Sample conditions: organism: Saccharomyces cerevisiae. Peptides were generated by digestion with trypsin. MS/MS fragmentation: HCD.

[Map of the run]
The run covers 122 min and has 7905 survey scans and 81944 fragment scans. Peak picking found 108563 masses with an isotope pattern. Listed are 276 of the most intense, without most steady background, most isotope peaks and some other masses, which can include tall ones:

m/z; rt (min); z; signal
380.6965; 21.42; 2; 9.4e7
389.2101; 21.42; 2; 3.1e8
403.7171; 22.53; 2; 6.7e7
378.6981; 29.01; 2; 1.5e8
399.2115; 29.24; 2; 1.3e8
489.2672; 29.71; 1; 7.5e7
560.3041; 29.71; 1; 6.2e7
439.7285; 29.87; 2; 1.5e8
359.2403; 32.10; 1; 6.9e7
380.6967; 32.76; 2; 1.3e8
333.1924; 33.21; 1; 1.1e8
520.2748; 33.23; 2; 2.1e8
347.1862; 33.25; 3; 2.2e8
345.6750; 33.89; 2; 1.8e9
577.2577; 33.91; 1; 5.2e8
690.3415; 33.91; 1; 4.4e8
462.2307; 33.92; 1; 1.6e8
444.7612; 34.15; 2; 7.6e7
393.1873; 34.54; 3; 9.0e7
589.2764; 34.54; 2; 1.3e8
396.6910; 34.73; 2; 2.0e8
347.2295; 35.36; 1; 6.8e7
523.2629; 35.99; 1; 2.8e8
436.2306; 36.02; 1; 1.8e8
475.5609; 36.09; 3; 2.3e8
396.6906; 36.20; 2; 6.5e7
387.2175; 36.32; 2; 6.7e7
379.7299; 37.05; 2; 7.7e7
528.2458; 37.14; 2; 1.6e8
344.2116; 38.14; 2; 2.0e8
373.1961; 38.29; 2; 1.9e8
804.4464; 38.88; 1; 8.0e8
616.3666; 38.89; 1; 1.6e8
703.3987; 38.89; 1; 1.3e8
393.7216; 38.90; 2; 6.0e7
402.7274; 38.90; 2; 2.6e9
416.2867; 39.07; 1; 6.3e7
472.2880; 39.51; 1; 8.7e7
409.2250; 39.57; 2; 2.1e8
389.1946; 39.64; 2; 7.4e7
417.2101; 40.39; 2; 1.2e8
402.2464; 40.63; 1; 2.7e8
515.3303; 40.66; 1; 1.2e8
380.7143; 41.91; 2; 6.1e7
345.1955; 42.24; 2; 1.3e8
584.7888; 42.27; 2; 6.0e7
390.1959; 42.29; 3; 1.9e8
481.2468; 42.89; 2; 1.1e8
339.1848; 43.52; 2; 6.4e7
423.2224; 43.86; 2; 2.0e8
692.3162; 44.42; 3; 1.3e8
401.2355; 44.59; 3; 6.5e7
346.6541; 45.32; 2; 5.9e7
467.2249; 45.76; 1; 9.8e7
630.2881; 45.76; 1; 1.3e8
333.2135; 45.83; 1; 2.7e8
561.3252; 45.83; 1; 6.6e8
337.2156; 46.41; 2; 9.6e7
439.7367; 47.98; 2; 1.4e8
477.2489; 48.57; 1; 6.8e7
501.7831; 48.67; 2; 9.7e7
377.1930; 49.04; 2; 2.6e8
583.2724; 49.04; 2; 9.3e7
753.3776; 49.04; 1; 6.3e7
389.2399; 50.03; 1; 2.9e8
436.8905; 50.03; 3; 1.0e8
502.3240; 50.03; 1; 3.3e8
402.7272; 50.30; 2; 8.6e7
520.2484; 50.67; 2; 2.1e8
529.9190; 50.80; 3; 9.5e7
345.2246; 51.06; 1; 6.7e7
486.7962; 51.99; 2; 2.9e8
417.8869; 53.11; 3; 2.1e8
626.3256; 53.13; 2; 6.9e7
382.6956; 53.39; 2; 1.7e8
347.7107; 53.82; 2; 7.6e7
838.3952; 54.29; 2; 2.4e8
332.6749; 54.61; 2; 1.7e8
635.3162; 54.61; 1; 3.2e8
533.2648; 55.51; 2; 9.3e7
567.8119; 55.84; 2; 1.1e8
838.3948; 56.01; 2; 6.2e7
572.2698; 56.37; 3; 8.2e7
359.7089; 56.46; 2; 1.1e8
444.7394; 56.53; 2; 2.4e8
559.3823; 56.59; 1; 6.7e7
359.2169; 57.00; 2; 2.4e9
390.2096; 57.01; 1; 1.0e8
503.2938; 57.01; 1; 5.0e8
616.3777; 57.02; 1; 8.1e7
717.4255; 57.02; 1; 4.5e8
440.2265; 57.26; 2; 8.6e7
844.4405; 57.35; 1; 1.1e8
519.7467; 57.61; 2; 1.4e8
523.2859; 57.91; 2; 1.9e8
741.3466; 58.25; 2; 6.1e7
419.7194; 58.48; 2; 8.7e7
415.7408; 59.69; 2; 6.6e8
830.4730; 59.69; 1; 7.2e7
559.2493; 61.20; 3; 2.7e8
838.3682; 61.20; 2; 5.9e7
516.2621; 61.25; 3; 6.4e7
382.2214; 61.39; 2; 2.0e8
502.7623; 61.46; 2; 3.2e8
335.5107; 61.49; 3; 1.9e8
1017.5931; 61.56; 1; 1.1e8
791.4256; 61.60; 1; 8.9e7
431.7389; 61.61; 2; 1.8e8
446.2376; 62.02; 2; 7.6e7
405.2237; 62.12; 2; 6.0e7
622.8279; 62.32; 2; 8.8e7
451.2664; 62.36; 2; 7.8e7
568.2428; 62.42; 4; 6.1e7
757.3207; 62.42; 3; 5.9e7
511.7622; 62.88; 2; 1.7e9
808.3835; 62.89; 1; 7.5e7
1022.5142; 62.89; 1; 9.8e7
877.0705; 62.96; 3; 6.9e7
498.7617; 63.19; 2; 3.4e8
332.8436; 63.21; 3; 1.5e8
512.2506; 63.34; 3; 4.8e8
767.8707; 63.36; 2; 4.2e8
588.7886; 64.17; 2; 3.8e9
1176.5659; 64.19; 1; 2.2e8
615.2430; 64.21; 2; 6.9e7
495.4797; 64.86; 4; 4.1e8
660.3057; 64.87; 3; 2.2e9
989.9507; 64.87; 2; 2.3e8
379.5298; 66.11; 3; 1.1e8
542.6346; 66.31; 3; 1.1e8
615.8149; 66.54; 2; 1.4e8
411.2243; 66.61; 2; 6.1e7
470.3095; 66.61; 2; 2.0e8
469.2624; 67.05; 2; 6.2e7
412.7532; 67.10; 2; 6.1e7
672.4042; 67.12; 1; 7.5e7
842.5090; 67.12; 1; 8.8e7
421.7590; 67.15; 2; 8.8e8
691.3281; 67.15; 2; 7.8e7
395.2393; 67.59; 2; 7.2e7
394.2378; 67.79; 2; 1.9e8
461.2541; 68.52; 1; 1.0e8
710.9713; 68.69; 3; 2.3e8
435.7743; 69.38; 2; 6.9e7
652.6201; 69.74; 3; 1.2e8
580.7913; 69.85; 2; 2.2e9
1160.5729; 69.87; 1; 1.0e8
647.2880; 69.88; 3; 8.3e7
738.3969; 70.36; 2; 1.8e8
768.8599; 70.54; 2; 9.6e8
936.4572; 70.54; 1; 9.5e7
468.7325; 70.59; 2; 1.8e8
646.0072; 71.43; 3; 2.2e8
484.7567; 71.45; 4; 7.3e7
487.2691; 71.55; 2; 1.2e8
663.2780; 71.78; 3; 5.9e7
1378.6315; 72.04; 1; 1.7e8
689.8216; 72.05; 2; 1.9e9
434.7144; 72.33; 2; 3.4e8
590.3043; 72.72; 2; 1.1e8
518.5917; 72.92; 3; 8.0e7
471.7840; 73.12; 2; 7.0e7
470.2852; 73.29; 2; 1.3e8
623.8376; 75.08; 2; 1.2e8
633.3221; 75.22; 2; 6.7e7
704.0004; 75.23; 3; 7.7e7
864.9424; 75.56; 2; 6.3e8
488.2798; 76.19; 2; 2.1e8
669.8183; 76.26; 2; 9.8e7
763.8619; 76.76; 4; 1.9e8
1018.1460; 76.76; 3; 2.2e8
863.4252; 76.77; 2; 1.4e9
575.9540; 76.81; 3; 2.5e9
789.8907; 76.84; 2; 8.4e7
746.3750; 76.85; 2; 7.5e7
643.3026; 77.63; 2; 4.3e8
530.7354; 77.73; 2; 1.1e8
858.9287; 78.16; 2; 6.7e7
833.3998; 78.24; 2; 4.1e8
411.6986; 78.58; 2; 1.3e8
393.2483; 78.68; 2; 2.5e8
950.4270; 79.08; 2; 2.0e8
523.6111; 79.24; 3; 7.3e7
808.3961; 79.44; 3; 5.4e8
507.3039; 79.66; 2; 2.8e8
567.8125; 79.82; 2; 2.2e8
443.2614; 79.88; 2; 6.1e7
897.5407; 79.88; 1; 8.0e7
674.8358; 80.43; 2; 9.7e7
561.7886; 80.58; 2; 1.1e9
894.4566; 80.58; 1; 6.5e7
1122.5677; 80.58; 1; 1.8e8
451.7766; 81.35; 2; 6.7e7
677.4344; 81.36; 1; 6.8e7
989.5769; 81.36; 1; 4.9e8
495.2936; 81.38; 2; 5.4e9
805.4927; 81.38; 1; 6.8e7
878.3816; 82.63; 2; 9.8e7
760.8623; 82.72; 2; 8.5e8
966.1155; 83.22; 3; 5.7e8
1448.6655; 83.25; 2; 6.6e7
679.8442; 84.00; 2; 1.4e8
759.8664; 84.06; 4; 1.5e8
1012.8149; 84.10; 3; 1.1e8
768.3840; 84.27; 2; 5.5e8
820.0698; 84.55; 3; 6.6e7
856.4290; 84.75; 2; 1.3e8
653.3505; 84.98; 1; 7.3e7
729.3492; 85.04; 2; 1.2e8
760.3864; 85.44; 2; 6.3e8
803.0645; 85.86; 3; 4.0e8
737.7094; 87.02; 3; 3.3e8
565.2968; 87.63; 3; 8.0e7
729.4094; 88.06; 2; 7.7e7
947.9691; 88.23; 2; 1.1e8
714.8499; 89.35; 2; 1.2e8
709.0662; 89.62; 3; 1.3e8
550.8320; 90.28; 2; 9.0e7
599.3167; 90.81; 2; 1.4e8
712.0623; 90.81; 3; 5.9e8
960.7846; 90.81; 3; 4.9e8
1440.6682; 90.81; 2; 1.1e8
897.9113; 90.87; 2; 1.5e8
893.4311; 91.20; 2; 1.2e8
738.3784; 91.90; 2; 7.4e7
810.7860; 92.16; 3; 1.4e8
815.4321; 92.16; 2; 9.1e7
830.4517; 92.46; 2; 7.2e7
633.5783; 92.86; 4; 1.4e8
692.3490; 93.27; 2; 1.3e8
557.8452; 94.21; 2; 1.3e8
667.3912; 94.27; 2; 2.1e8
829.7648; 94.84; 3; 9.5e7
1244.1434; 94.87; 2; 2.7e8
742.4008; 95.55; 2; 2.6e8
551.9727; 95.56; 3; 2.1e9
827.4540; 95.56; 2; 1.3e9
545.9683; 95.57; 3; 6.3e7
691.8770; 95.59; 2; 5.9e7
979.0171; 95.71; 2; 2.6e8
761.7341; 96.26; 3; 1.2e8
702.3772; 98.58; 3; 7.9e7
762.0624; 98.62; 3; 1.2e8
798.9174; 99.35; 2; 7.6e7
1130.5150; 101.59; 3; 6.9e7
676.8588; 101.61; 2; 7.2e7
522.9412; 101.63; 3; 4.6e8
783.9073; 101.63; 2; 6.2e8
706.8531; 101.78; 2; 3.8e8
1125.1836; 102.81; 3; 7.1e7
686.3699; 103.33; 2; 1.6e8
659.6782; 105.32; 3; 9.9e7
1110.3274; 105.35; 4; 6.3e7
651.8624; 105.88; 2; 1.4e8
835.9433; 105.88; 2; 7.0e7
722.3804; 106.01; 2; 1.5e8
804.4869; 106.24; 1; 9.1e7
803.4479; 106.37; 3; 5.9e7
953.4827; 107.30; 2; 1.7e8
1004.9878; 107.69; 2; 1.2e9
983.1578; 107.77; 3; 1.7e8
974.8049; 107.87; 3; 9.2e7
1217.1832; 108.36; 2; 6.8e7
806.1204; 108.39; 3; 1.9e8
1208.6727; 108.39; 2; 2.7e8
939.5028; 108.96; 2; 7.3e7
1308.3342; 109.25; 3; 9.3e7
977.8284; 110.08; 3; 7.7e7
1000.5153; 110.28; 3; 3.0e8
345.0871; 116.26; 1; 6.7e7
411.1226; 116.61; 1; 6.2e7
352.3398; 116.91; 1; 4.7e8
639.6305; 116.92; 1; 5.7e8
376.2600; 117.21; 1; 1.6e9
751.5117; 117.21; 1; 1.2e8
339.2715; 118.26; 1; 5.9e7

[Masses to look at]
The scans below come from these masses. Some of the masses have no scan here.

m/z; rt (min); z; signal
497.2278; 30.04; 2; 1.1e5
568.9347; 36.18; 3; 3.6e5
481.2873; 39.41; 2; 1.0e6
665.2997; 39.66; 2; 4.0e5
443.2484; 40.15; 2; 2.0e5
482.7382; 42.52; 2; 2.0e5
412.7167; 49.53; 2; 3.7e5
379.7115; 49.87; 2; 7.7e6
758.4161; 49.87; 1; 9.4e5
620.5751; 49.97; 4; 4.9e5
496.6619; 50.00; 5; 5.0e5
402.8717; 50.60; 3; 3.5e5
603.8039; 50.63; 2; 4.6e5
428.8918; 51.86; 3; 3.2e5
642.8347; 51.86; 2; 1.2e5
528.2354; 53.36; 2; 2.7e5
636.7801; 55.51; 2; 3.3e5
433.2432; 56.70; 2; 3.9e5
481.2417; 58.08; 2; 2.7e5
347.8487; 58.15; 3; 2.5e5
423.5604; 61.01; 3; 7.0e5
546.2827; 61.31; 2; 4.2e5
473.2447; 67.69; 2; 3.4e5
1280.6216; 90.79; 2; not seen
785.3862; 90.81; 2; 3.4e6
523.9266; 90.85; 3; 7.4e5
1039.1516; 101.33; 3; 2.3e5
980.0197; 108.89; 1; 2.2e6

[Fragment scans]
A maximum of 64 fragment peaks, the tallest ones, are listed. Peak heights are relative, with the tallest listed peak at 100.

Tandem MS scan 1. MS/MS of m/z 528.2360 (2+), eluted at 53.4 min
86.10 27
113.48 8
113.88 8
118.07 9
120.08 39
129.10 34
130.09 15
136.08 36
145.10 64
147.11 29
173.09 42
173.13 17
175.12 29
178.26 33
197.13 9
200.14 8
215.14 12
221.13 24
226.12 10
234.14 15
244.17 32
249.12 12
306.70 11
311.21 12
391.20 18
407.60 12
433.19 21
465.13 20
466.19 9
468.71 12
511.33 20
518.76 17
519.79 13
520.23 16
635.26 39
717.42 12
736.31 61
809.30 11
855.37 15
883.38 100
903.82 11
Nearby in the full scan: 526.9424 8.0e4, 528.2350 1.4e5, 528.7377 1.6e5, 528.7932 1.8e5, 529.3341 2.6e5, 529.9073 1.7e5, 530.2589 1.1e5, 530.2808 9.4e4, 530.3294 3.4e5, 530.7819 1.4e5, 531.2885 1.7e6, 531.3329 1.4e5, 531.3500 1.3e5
Fragment matches: y7 = 883.38, a2 = 145.10, y6 = 736.31, b2 = 173.09, y5 = 635.26, imm(F) = 120.08, y1 = 175.12, FT-28 internal = 221.13, y7-18(2+) = 433.19, y3 = 391.20, y4 = 520.23, FT internal = 249.12, y8-18(2+) = 468.71
ID: TAFTDESER
Confidence: secure, 99%

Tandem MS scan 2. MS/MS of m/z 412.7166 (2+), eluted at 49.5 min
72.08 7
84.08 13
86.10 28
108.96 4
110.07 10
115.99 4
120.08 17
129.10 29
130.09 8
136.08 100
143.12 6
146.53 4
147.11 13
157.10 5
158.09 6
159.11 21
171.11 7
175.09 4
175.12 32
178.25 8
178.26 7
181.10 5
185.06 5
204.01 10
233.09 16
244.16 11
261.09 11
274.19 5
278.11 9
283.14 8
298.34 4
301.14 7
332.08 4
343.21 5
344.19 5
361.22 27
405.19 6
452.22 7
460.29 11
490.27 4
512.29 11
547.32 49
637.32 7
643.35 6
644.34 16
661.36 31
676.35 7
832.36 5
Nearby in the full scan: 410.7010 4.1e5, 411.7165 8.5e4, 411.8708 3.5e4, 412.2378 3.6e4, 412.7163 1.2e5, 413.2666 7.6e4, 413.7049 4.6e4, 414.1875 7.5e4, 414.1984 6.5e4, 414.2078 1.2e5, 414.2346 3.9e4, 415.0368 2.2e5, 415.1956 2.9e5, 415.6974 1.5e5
Fragment matches: imm(Y) = 136.08, y5 = 547.32, y1 = 175.12, y6 = 661.36, y3 = 361.22, y6-17 = 644.34, y4 = 460.29, b2-17 = 261.09, b2 = 278.11, imm(V) = 72.08, y1-17 = 158.09, y6-18 = 643.35, y3-18 = 343.21, y3-17 = 344.19, y2 = 274.19
ID: YNSVSVR
Confidence: secure, 99%

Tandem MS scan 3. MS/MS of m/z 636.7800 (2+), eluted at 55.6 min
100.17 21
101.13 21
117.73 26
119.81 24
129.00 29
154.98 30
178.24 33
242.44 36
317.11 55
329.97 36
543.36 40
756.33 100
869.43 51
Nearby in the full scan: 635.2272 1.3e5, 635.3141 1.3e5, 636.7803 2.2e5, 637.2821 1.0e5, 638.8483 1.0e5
Fragment matches: y6 = 756.33, b3 = 317.11, y7 = 869.43
ID: SNDSLTYNC[+71.0371]GK
Confidence: probable, 90%

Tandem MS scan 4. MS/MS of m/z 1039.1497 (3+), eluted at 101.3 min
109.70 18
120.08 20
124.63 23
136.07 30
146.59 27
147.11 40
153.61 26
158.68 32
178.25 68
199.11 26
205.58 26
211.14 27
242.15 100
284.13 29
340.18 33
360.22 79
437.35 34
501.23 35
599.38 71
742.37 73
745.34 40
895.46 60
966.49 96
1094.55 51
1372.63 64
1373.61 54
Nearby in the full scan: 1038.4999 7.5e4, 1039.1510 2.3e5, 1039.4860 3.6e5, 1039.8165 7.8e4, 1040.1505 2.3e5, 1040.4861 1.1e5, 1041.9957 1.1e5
Fragment matches: b2 = 242.15, y9 = 966.49, y3 = 360.22, b7 = 742.37, y12 = 1372.63, y8 = 895.46, b12 = 1373.61, y10 = 1094.55, y1 = 147.11, imm(Y) = 136.07, PT internal = 199.11, imm(F) = 120.08
ID: LQISDGQPTMC[+71.0371]QLEQDYQASDFSVNVK
Confidence: probable, 90%

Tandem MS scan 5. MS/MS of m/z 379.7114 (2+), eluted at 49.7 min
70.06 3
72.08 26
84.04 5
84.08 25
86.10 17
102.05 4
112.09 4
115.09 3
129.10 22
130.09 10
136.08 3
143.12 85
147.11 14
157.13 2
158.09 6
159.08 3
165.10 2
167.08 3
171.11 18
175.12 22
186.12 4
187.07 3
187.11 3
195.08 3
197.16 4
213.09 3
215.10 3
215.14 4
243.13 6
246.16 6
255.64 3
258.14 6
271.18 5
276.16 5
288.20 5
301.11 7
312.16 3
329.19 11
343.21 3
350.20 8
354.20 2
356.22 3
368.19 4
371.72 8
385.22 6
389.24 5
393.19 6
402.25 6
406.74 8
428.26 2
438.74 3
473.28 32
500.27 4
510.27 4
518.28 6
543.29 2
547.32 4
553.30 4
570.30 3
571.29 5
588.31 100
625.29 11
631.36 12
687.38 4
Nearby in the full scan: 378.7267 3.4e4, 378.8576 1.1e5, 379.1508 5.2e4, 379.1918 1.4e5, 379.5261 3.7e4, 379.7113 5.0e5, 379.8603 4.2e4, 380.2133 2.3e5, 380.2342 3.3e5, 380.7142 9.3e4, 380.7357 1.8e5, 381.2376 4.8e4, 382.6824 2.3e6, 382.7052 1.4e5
Fragment matches: y5 = 588.31, a2 = 143.12, y4 = 473.28, imm(V) = 72.08, y1 = 175.12, b2 = 171.11, imm(L/I) = 86.10, DAN internal = 301.11, y3 = 402.25, a3 = 258.14, y1-17 = 158.09, y3-17 = 385.22, y2 = 288.20, y5-17 = 571.29, y2-17 = 271.18, y6 = 687.38, imm(R-17) = 112.09, VD internal = 215.10, VD-28 internal = 187.11, DA-28 internal = 159.08, DA internal = 187.07, y5-18 = 570.30
ID: AVDANLR
Confidence: secure, 99%

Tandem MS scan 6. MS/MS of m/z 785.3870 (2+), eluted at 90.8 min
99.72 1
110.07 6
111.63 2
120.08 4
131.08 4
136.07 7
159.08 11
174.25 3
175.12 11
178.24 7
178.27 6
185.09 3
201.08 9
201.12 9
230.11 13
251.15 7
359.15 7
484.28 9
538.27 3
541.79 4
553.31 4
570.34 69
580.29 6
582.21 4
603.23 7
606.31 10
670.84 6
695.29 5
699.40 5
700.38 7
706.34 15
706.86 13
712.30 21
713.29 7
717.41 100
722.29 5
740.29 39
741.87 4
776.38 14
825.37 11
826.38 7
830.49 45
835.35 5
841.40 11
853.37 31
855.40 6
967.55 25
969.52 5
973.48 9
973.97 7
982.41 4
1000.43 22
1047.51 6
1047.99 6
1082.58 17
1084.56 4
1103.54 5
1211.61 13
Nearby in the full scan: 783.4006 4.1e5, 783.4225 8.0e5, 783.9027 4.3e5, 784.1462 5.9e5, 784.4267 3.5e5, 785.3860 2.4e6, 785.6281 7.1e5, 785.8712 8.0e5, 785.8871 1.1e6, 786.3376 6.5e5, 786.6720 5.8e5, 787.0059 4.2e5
Fragment matches: y6 = 717.41, y5 = 570.34, y7 = 830.49, b7 = 740.29, b8 = 853.37, y8 = 967.55, b9 = 1000.43, y9 = 1082.58, y12(2+) = 706.34, prec-18(2+) = 776.38, b3 = 230.11, y10 = 1211.61, a8 = 825.37, b2 = 159.08, y1 = 175.12, y10(2+) = 606.31, AE internal = 201.08, y8(2+) = 484.28, b6 = 603.23, b4 = 359.15, y6-17 = 700.38, HI internal = 251.15, y11(2+) = 670.84, imm(H) = 110.07, b8-18 = 835.35, y9(2+) = 541.79, b9-18 = 982.41, y5-17 = 553.31, a2 = 131.08, y13(2+) = 741.87, imm(F) = 120.08
ID: SAAEEDHIFPANLR
Confidence: secure, 99%

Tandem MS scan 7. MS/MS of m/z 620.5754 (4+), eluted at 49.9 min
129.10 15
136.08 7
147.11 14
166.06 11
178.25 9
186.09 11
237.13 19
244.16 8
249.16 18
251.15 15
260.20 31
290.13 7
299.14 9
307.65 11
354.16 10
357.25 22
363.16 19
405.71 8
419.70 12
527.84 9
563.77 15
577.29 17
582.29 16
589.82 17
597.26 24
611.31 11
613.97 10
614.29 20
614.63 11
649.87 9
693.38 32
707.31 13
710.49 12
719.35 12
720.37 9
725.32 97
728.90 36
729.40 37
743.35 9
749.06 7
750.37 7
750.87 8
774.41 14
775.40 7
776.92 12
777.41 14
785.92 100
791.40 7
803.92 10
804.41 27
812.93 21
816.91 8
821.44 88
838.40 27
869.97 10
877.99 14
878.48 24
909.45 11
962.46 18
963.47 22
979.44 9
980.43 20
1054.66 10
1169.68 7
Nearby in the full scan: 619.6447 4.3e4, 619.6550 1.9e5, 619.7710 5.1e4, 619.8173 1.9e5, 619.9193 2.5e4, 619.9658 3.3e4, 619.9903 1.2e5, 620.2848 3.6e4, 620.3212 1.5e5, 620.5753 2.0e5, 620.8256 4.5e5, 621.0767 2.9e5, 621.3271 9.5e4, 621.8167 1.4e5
Fragment matches: y14(2+) = 785.92, b7 = 725.32, y15(2+) = 821.44, y13(2+) M+1 = 729.40, y13(2+) = 728.90, y12(2+) = 693.38, y2 = 260.20, b8 = 838.40, b6 = 597.26, y16(2+) M+1 = 878.48, y3 = 357.25, y15-17(2+) = 812.93, b2 = 237.13, b7(2+) = 363.16, y1-18 = 129.10, y14-17(2+) = 777.41, y1 = 147.11, y16(2+) = 877.99, b7-18 = 707.31, y6 = 710.49, b8(2+) = 419.70, y14-18(2+) = 776.92, AN internal = 186.09, b9 = 909.45, y9 = 1054.66, b7-18(2+) = 354.16, b6(2+) = 299.14, y11(2+) = 649.87, y9(2+) = 527.84, y10 = 1169.68, b6-18(2+) = 290.13
ID: VHSGSEQLANASEDTKDKPKPLK
Confidence: secure, 99%

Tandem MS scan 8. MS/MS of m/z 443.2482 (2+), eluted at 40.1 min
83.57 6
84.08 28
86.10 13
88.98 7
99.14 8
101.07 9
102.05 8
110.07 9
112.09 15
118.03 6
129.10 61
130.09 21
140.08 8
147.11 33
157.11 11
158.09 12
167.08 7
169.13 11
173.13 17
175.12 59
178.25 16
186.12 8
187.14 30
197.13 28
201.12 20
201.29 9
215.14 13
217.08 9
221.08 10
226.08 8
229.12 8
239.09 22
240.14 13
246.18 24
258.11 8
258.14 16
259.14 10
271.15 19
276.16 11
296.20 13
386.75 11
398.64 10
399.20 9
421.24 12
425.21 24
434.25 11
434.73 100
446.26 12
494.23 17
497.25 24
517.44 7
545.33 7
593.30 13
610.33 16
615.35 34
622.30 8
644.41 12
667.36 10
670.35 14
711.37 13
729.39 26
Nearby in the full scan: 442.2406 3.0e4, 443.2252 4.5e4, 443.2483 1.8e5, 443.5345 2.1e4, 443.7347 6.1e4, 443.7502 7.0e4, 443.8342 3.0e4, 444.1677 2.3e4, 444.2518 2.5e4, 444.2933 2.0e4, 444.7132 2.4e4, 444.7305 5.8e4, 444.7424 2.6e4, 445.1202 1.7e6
Fragment matches: prec-17(2+) = 434.73, y1 = 175.12, y5 = 615.35, y6 = 729.39, b4 = 497.25, b2 = 271.15, b5 = 610.33, imm(R-17) = 112.09, imm(L/I) = 86.10, b5-17 = 593.30, y1-17 = 158.09, y1-18 = 157.11, prec-18(2+) = 434.25, y2-17 = 259.14, imm(E) = 102.05
ID: RNPELTR
Confidence: secure, 98%

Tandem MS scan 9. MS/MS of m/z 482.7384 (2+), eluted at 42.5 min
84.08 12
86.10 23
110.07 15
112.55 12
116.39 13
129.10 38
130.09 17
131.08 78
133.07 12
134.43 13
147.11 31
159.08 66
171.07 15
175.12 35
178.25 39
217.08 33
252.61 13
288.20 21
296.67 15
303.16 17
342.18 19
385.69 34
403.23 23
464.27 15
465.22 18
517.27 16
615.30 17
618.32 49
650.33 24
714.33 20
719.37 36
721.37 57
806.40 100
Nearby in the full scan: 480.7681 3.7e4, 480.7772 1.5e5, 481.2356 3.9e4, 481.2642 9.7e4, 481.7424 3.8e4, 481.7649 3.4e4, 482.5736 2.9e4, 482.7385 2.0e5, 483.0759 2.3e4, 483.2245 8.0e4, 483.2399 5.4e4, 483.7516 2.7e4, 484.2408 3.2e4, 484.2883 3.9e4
Fragment matches: y7 = 806.40, a2 = 131.08, b2 = 159.08, y5 = 618.32, y6 = 719.37, y1 = 175.12, y3 = 403.23, imm(L/I) = 86.10, y4 = 517.27
ID: SASTTNLDR
Confidence: secure, 99%

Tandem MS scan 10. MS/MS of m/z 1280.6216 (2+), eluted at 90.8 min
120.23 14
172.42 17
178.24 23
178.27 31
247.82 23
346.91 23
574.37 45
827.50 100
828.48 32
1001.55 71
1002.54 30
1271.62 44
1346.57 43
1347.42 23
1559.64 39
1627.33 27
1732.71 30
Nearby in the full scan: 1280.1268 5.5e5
Fragment matches: y8 = 827.50, y9 = 1001.55, y5 = 574.37, prec-17(2+) = 1271.62, b12 = 1346.57
ID: ENTEGEYSGIEHIVC[+71.0371]PGVVQSIK via the M+1 peak
Confidence: uncertain, 55%

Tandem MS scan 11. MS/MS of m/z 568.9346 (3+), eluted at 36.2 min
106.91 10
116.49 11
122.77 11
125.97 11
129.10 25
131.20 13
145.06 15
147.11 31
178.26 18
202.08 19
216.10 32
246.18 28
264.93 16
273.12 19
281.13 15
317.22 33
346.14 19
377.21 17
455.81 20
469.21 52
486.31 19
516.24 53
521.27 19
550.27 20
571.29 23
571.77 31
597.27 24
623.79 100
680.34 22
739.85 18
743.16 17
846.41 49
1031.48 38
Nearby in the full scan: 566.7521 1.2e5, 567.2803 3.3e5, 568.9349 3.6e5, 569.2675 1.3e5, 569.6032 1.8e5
Fragment matches: y12(2+) = 623.79, y10(2+) = 516.24, y8 = 846.41, y10 = 1031.48, SQ internal = 216.10, y11-17(2+) = 571.77, y5 = 571.29, y13(2+) = 680.34, b4 = 346.14, SN internal = 202.08, SQG internal = 273.12, y3 = 377.21, b2 = 145.06
ID: SGSNISQGQSSTGHTTR
Confidence: probable, 90%

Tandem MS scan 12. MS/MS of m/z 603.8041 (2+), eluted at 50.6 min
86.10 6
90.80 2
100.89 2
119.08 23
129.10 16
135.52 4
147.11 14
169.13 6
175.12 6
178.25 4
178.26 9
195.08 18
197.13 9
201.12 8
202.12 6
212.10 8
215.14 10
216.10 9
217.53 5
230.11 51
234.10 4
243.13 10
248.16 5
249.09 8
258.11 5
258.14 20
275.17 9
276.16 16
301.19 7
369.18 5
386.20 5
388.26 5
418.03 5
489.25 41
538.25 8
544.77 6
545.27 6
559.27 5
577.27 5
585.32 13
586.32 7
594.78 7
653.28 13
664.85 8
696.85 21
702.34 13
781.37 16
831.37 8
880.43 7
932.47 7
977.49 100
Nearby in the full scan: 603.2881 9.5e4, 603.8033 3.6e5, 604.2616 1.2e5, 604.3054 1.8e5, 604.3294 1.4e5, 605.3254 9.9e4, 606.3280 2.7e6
Fragment matches: y8 = 977.49, b2 = 230.11, y8(2+) = 489.25, y2-18 = 258.14, y1-18 = 129.10, y6 = 781.37, y2 = 276.16, y1 = 147.11, PVKDFD internal = 702.34, PV internal = 197.13, b2-18 = 212.10, y4 = 538.25, y7 = 880.43, y9-17(2+) M+1 = 545.27, a2 = 202.12, y9-17(2+) = 544.77, PV-28 internal = 169.13
ID: TQPVKDFDEK
Confidence: secure, 99%

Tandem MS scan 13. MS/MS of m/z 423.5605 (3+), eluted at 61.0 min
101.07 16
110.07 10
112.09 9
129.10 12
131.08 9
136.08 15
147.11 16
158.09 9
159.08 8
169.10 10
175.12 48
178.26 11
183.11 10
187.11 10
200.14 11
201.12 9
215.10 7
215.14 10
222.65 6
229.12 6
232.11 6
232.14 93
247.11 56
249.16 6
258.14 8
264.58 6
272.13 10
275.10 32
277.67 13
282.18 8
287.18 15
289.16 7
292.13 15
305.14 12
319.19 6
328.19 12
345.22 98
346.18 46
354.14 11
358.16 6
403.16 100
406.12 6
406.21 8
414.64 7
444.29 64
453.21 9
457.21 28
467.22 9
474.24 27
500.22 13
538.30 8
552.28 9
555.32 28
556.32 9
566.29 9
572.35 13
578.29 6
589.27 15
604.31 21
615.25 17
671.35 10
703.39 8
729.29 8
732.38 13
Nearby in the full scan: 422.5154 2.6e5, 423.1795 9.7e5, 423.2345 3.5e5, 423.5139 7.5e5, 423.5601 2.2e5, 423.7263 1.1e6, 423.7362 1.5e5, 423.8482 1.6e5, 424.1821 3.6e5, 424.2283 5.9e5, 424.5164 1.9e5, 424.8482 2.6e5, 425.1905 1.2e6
Fragment matches: y5 = 604.31, imm(Q) = 101.07, y1 = 147.11, y1-18 = 129.10, b2-18 = 183.11, imm(H) = 110.07, b4 = 467.22, b2 = 201.12, b5 = 566.29, y2-17 = 258.14, a5 = 538.30, y3 = 406.21, y6 = 703.39, y10(2+) = 578.29
ID: LSEHVVPTMQK
Confidence: probable, 90%

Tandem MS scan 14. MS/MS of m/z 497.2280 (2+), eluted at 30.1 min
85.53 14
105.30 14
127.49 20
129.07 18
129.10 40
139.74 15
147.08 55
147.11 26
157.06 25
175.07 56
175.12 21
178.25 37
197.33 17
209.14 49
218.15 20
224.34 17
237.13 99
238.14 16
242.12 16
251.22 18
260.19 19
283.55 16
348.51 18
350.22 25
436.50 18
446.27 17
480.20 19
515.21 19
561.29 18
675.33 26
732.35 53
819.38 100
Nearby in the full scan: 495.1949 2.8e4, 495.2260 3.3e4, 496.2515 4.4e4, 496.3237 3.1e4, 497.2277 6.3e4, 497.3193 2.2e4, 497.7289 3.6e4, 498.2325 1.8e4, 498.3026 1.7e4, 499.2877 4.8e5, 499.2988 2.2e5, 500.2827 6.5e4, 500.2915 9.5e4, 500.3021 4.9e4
Fragment matches: y8 = 819.38, b2 = 175.07, a2 = 147.08, y7 = 732.35, y1-18 = 129.10, y6 = 675.33, y1 = 147.11, b2-18 = 157.06, y2 = 218.15, y5 = 561.29, y4 = 446.27
ID: SSSGNDVEAK
Confidence: secure, 99%

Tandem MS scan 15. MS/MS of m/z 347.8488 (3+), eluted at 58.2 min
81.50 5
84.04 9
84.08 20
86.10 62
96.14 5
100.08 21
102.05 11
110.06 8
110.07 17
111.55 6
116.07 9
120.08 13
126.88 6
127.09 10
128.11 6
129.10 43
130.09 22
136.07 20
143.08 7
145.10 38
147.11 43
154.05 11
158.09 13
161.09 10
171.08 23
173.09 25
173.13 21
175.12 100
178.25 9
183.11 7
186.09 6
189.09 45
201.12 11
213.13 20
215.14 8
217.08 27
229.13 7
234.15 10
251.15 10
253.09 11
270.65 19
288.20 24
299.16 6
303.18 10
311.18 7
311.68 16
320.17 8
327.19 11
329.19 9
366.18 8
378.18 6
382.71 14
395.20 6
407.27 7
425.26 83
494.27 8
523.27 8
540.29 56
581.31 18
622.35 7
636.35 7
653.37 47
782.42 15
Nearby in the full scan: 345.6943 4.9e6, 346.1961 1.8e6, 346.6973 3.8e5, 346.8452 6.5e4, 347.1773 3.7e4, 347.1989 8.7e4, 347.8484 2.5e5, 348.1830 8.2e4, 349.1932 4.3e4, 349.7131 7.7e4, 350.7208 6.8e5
Fragment matches: y1 = 175.12, y3 = 425.26, imm(L/I) = 86.10, y4 = 540.29, y5 = 653.37, TS internal = 189.09, a2 = 145.10, SE internal = 217.08, b2 = 173.09, y2 = 288.20, TS-18 internal = 171.08, y3(2+) = 213.13, y4(2+) = 270.65, imm(H) = 110.07, y6 = 782.42, y6-18(2+) = 382.71, y1-17 = 158.09, DH internal = 253.09, y5(2+) = 327.19, imm(E) = 102.05, TS-28 internal = 161.09, HL internal = 251.15, imm(E-18) = 84.04, LDH internal = 366.18, y4-17 = 523.27, y5-17 = 636.35
ID: ATSELDHLR
Confidence: secure, 99%

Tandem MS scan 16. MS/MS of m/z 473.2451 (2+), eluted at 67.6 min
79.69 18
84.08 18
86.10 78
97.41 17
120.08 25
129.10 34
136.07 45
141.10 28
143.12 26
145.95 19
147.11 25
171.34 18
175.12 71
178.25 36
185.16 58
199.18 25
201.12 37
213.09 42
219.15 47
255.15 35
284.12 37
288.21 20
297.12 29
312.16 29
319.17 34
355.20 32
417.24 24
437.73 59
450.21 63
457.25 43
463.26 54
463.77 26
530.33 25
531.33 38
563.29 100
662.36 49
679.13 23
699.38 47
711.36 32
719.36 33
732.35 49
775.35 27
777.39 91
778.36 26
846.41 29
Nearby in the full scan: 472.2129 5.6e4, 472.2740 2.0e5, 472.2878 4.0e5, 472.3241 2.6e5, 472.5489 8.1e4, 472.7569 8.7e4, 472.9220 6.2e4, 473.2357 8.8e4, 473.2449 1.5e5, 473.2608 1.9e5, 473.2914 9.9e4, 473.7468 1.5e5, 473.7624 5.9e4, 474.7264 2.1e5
Fragment matches: y5 = 563.29, y7 = 777.39, imm(L/I) = 86.10, y1 = 175.12, y4 = 450.21, y8(2+) = 437.73, y6 = 662.36, b3 = 284.12, y3 = 319.17, a2 = 141.10
ID: APDVLMGSR
Confidence: secure, 99%

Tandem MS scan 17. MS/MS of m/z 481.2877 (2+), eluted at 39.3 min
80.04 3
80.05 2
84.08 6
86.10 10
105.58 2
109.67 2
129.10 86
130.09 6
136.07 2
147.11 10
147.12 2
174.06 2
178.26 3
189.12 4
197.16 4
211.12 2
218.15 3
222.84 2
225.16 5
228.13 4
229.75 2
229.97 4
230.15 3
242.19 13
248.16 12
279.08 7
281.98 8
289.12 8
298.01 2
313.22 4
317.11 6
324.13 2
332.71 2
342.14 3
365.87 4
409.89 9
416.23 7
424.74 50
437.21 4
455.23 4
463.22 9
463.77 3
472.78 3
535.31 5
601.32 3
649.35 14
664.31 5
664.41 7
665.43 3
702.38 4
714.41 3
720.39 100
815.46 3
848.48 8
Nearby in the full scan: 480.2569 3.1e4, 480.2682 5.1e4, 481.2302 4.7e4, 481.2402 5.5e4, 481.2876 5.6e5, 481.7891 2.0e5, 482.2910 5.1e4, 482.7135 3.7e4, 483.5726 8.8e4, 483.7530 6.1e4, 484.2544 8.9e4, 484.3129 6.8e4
Fragment matches: y7 = 720.39, y1-18 = 129.10, y8(2+) = 424.74, y6 = 649.35, b2 = 242.19, y2 = 248.16, y1 = 147.11, imm(L/I) = 86.10, y8 = 848.48, y8-17(2+) = 416.23, imm(K-17) = 84.08, y1-17 = 130.09, b2-17 = 225.16, y5 = 535.31, y7-18 = 702.38, b3 = 313.22, b8 = 815.46, y2-18 = 230.15, b6 = 601.32, prec-17(2+) = 472.78, b7 = 714.41
ID: LKANSSITK
Confidence: secure, 99%

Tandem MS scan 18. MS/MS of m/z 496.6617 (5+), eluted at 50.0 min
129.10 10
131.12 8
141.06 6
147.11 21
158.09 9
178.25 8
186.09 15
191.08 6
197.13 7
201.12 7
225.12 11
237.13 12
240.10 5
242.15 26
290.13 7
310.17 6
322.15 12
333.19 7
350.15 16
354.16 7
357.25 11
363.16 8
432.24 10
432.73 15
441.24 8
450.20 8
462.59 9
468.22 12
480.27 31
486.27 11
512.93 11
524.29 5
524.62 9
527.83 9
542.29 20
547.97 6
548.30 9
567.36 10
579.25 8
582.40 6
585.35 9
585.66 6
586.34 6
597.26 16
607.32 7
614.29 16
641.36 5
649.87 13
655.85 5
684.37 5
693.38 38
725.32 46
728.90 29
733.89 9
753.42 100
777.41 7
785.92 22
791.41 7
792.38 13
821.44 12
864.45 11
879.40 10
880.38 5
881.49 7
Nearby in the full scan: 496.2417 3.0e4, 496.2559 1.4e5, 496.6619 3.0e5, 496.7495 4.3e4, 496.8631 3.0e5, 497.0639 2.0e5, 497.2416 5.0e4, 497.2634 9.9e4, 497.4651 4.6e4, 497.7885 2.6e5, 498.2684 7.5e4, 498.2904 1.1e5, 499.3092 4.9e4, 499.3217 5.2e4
Same neutral mass as scan 7, at another charge and at about the same time. Recurring here: scan 7's y1, y3, y9(2+), y11(2+), y12(2+), y13(2+), y14(2+) and y15(2+).
Fragment matches: b7 = 725.32, y12(2+) = 693.38, y13(2+) = 728.90, QL internal = 242.15, y14(2+) = 785.92, y1 = 147.11, b6 = 597.26, AN internal = 186.09, y11(2+) = 649.87, y15(2+) = 821.44, b5 = 468.22, b2 = 237.13, y3 = 357.25, y13(3+) = 486.27, y1-18 = 129.10, y10(2+) = 585.35, y15(3+) M+1 = 548.30, y12(3+) = 462.59, y9(2+) = 527.83, AN-28 internal = 158.09, b6-18 = 579.25, b5-18 = 450.20, b7(2+) = 363.16, b7-18(2+) = 354.16, y14-17(2+) = 777.41, b6-18(2+) = 290.13, y16(3+) = 585.66, y15(3+) = 547.97, y5 = 582.40, y11-17(2+) = 641.36, y12-18(2+) = 684.37, y14(3+) = 524.29
ID: VHSGSEQLANASEDTKDKPKPLK
Confidence: secure, 99%

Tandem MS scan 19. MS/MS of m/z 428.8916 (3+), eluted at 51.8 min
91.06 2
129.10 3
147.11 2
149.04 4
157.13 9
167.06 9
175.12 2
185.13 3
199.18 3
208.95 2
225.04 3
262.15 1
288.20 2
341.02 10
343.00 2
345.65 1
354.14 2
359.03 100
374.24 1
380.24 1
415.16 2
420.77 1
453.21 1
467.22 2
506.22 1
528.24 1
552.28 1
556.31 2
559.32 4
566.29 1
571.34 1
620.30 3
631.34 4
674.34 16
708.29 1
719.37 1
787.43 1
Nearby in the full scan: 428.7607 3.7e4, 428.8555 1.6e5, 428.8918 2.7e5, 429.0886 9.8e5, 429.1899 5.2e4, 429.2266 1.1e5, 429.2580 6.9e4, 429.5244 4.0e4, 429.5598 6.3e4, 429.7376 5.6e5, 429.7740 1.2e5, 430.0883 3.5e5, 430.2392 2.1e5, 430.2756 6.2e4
Against scan 13, the neutral mass is about 15.99 Da heavier. Shared peaks include that scan's b4, b5 and y1. Moved by the same mass: scan 13's y5 to 620.30, y6 to 719.37.
Fragment matches: y5 = 620.30, y1-18 = 129.10, y5-64 = 556.31, y1 = 147.11, b4 = 467.22, y6 = 719.37, b5 = 566.29
ID: LSEHVVPTM[+15.9949]QK
Confidence: probable, 90%

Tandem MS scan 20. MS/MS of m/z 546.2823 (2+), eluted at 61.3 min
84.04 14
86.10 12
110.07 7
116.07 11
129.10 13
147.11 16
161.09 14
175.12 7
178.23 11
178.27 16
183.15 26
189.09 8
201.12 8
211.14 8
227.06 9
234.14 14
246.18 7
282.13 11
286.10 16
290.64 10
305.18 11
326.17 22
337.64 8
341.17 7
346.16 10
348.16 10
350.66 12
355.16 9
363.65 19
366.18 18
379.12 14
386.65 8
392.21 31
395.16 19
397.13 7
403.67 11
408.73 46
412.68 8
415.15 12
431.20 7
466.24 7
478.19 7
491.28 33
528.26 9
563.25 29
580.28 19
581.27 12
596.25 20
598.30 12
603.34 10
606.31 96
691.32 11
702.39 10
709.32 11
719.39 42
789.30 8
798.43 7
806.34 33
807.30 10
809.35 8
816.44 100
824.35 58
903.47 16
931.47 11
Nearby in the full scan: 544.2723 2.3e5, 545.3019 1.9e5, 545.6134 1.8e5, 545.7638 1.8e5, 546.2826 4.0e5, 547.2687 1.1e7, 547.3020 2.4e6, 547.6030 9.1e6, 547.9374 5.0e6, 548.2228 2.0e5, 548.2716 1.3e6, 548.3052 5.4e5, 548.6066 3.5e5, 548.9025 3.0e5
Fragment matches: y7 = 816.44, y7(2+) = 408.73, y8 = 903.47, y1 = 147.11, imm(E-18) = 84.04, a2 = 161.09, y1-18 = 129.10, imm(L/I) = 86.10, y5 = 603.34, y6 = 702.39, b2 = 189.09, y7-18 = 798.43, y2 = 246.18
ID: STSNVEIDVK
Confidence: secure, 99%

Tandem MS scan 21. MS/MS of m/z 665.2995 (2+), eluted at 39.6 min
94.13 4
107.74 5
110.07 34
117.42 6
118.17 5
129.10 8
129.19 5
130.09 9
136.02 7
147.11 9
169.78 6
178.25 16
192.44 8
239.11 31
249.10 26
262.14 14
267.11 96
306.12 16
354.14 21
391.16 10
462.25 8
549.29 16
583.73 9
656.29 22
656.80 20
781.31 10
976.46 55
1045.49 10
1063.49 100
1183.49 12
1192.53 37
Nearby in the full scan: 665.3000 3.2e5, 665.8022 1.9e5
Fragment matches: y10 = 1063.49, b2 = 267.11, y9 = 976.46, y11 = 1192.53, imm(H) = 110.07, a2 = 239.11, b2-18 = 249.10, prec-18(2+) = 656.29, b3 = 354.14, y5 = 549.29, y2 = 262.14, b11 = 1183.49, b7 = 781.31, b7(2+) = 391.16, y1 = 147.11, y1-17 = 130.09, b11-17(2+) = 583.73, y4 = 462.25, y1-18 = 129.10
ID: HESPSNESSLDK
Confidence: secure, 99%

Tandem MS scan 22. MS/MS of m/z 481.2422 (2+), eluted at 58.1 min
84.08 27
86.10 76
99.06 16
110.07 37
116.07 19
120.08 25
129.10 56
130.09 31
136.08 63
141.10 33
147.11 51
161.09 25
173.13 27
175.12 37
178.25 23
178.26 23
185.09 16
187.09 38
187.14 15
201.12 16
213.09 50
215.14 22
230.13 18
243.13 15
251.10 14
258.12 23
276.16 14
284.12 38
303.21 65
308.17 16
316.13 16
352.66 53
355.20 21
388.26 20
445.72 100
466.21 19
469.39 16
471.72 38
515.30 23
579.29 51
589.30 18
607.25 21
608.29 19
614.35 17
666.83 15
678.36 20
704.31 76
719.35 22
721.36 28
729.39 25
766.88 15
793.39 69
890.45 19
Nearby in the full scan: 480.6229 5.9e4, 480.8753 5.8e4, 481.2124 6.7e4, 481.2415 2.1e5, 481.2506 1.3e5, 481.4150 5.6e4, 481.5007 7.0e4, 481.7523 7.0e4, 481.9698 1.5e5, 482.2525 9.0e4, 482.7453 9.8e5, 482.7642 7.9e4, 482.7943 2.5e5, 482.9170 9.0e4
Relative to scan 16, this peptide measures about 15.99 Da heavier. Recurring here: that scan's b3 and y1. Shifted by that mass, divided by the ion's charge: scan 16's y4 to 466.21, y5 to 579.29, y6 to 678.36, y7 to 793.39, y8(2+) to 445.72.
Fragment matches: y8(2+) = 445.72, imm(L/I) = 86.10, y7 = 793.39, y5 = 579.29, b3 = 284.12, y1 = 175.12, a2 = 141.10, y7-64 = 729.39, y5-64 = 515.30, y6 = 678.36, y4 = 466.21, y8 = 890.45
ID: APDVLM[+15.9949]GSR
Confidence: secure, 99%

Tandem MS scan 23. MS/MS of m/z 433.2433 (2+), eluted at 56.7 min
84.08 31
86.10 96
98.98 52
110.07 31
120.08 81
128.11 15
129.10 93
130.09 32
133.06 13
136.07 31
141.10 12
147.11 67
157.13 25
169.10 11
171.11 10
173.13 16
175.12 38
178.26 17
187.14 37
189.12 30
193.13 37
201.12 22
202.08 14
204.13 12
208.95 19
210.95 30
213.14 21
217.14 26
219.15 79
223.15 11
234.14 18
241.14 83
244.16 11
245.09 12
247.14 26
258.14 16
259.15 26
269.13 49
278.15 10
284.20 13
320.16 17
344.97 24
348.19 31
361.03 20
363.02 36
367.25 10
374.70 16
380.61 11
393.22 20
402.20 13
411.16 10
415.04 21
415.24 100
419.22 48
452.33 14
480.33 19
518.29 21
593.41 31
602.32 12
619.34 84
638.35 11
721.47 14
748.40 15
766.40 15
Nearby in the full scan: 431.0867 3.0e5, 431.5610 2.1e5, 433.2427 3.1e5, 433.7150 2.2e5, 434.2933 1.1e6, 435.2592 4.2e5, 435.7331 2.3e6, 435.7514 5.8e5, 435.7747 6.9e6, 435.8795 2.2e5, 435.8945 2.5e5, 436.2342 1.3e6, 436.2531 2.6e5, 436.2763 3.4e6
Fragment matches: y1-18 = 129.10, y6 = 619.34, imm(F) = 120.08, a2 = 219.15, y1 = 147.11, y4 = 419.22, y1-17 = 130.09, imm(K-17) = 84.08, b3 = 348.19, b2 = 247.14, b5 = 518.29, y2 = 234.14, y7-18(2+) = 374.70, y7 = 766.40, y7-18 = 748.40, y4-17 = 402.20
ID: VFTVANSK
Confidence: secure, 99%

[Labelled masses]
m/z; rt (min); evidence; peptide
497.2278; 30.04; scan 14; SSSGNDVEAK
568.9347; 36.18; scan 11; SGSNISQGQSSTGHTTR
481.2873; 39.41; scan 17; LKANSSITK
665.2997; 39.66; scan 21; HESPSNESSLDK
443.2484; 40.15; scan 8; RNPELTR
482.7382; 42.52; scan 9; SASTTNLDR
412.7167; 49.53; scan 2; YNSVSVR
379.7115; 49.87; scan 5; AVDANLR
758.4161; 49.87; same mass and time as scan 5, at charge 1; AVDANLR
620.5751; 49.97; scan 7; VHSGSEQLANASEDTKDKPKPLK
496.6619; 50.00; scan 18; VHSGSEQLANASEDTKDKPKPLK
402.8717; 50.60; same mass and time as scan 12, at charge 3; TQPVKDFDEK
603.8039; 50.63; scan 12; TQPVKDFDEK
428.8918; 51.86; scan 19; LSEHVVPTM[+15.9949]QK
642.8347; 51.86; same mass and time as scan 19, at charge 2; LSEHVVPTM[+15.9949]QK
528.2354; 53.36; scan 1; TAFTDESER
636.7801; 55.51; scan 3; SNDSLTYNC[+71.0371]GK
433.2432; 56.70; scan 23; VFTVANSK
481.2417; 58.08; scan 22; APDVLM[+15.9949]GSR
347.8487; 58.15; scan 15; ATSELDHLR
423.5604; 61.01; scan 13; LSEHVVPTMQK
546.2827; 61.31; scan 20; STSNVEIDVK
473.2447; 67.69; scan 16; APDVLMGSR
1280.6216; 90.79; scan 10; ENTEGEYSGIEHIVC[+71.0371]PGVVQSIK via the M+1 peak (uncertain)
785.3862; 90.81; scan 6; SAAEEDHIFPANLR
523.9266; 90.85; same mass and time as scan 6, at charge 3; SAAEEDHIFPANLR
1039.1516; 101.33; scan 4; LQISDGQPTMC[+71.0371]QLEQDYQASDFSVNVK
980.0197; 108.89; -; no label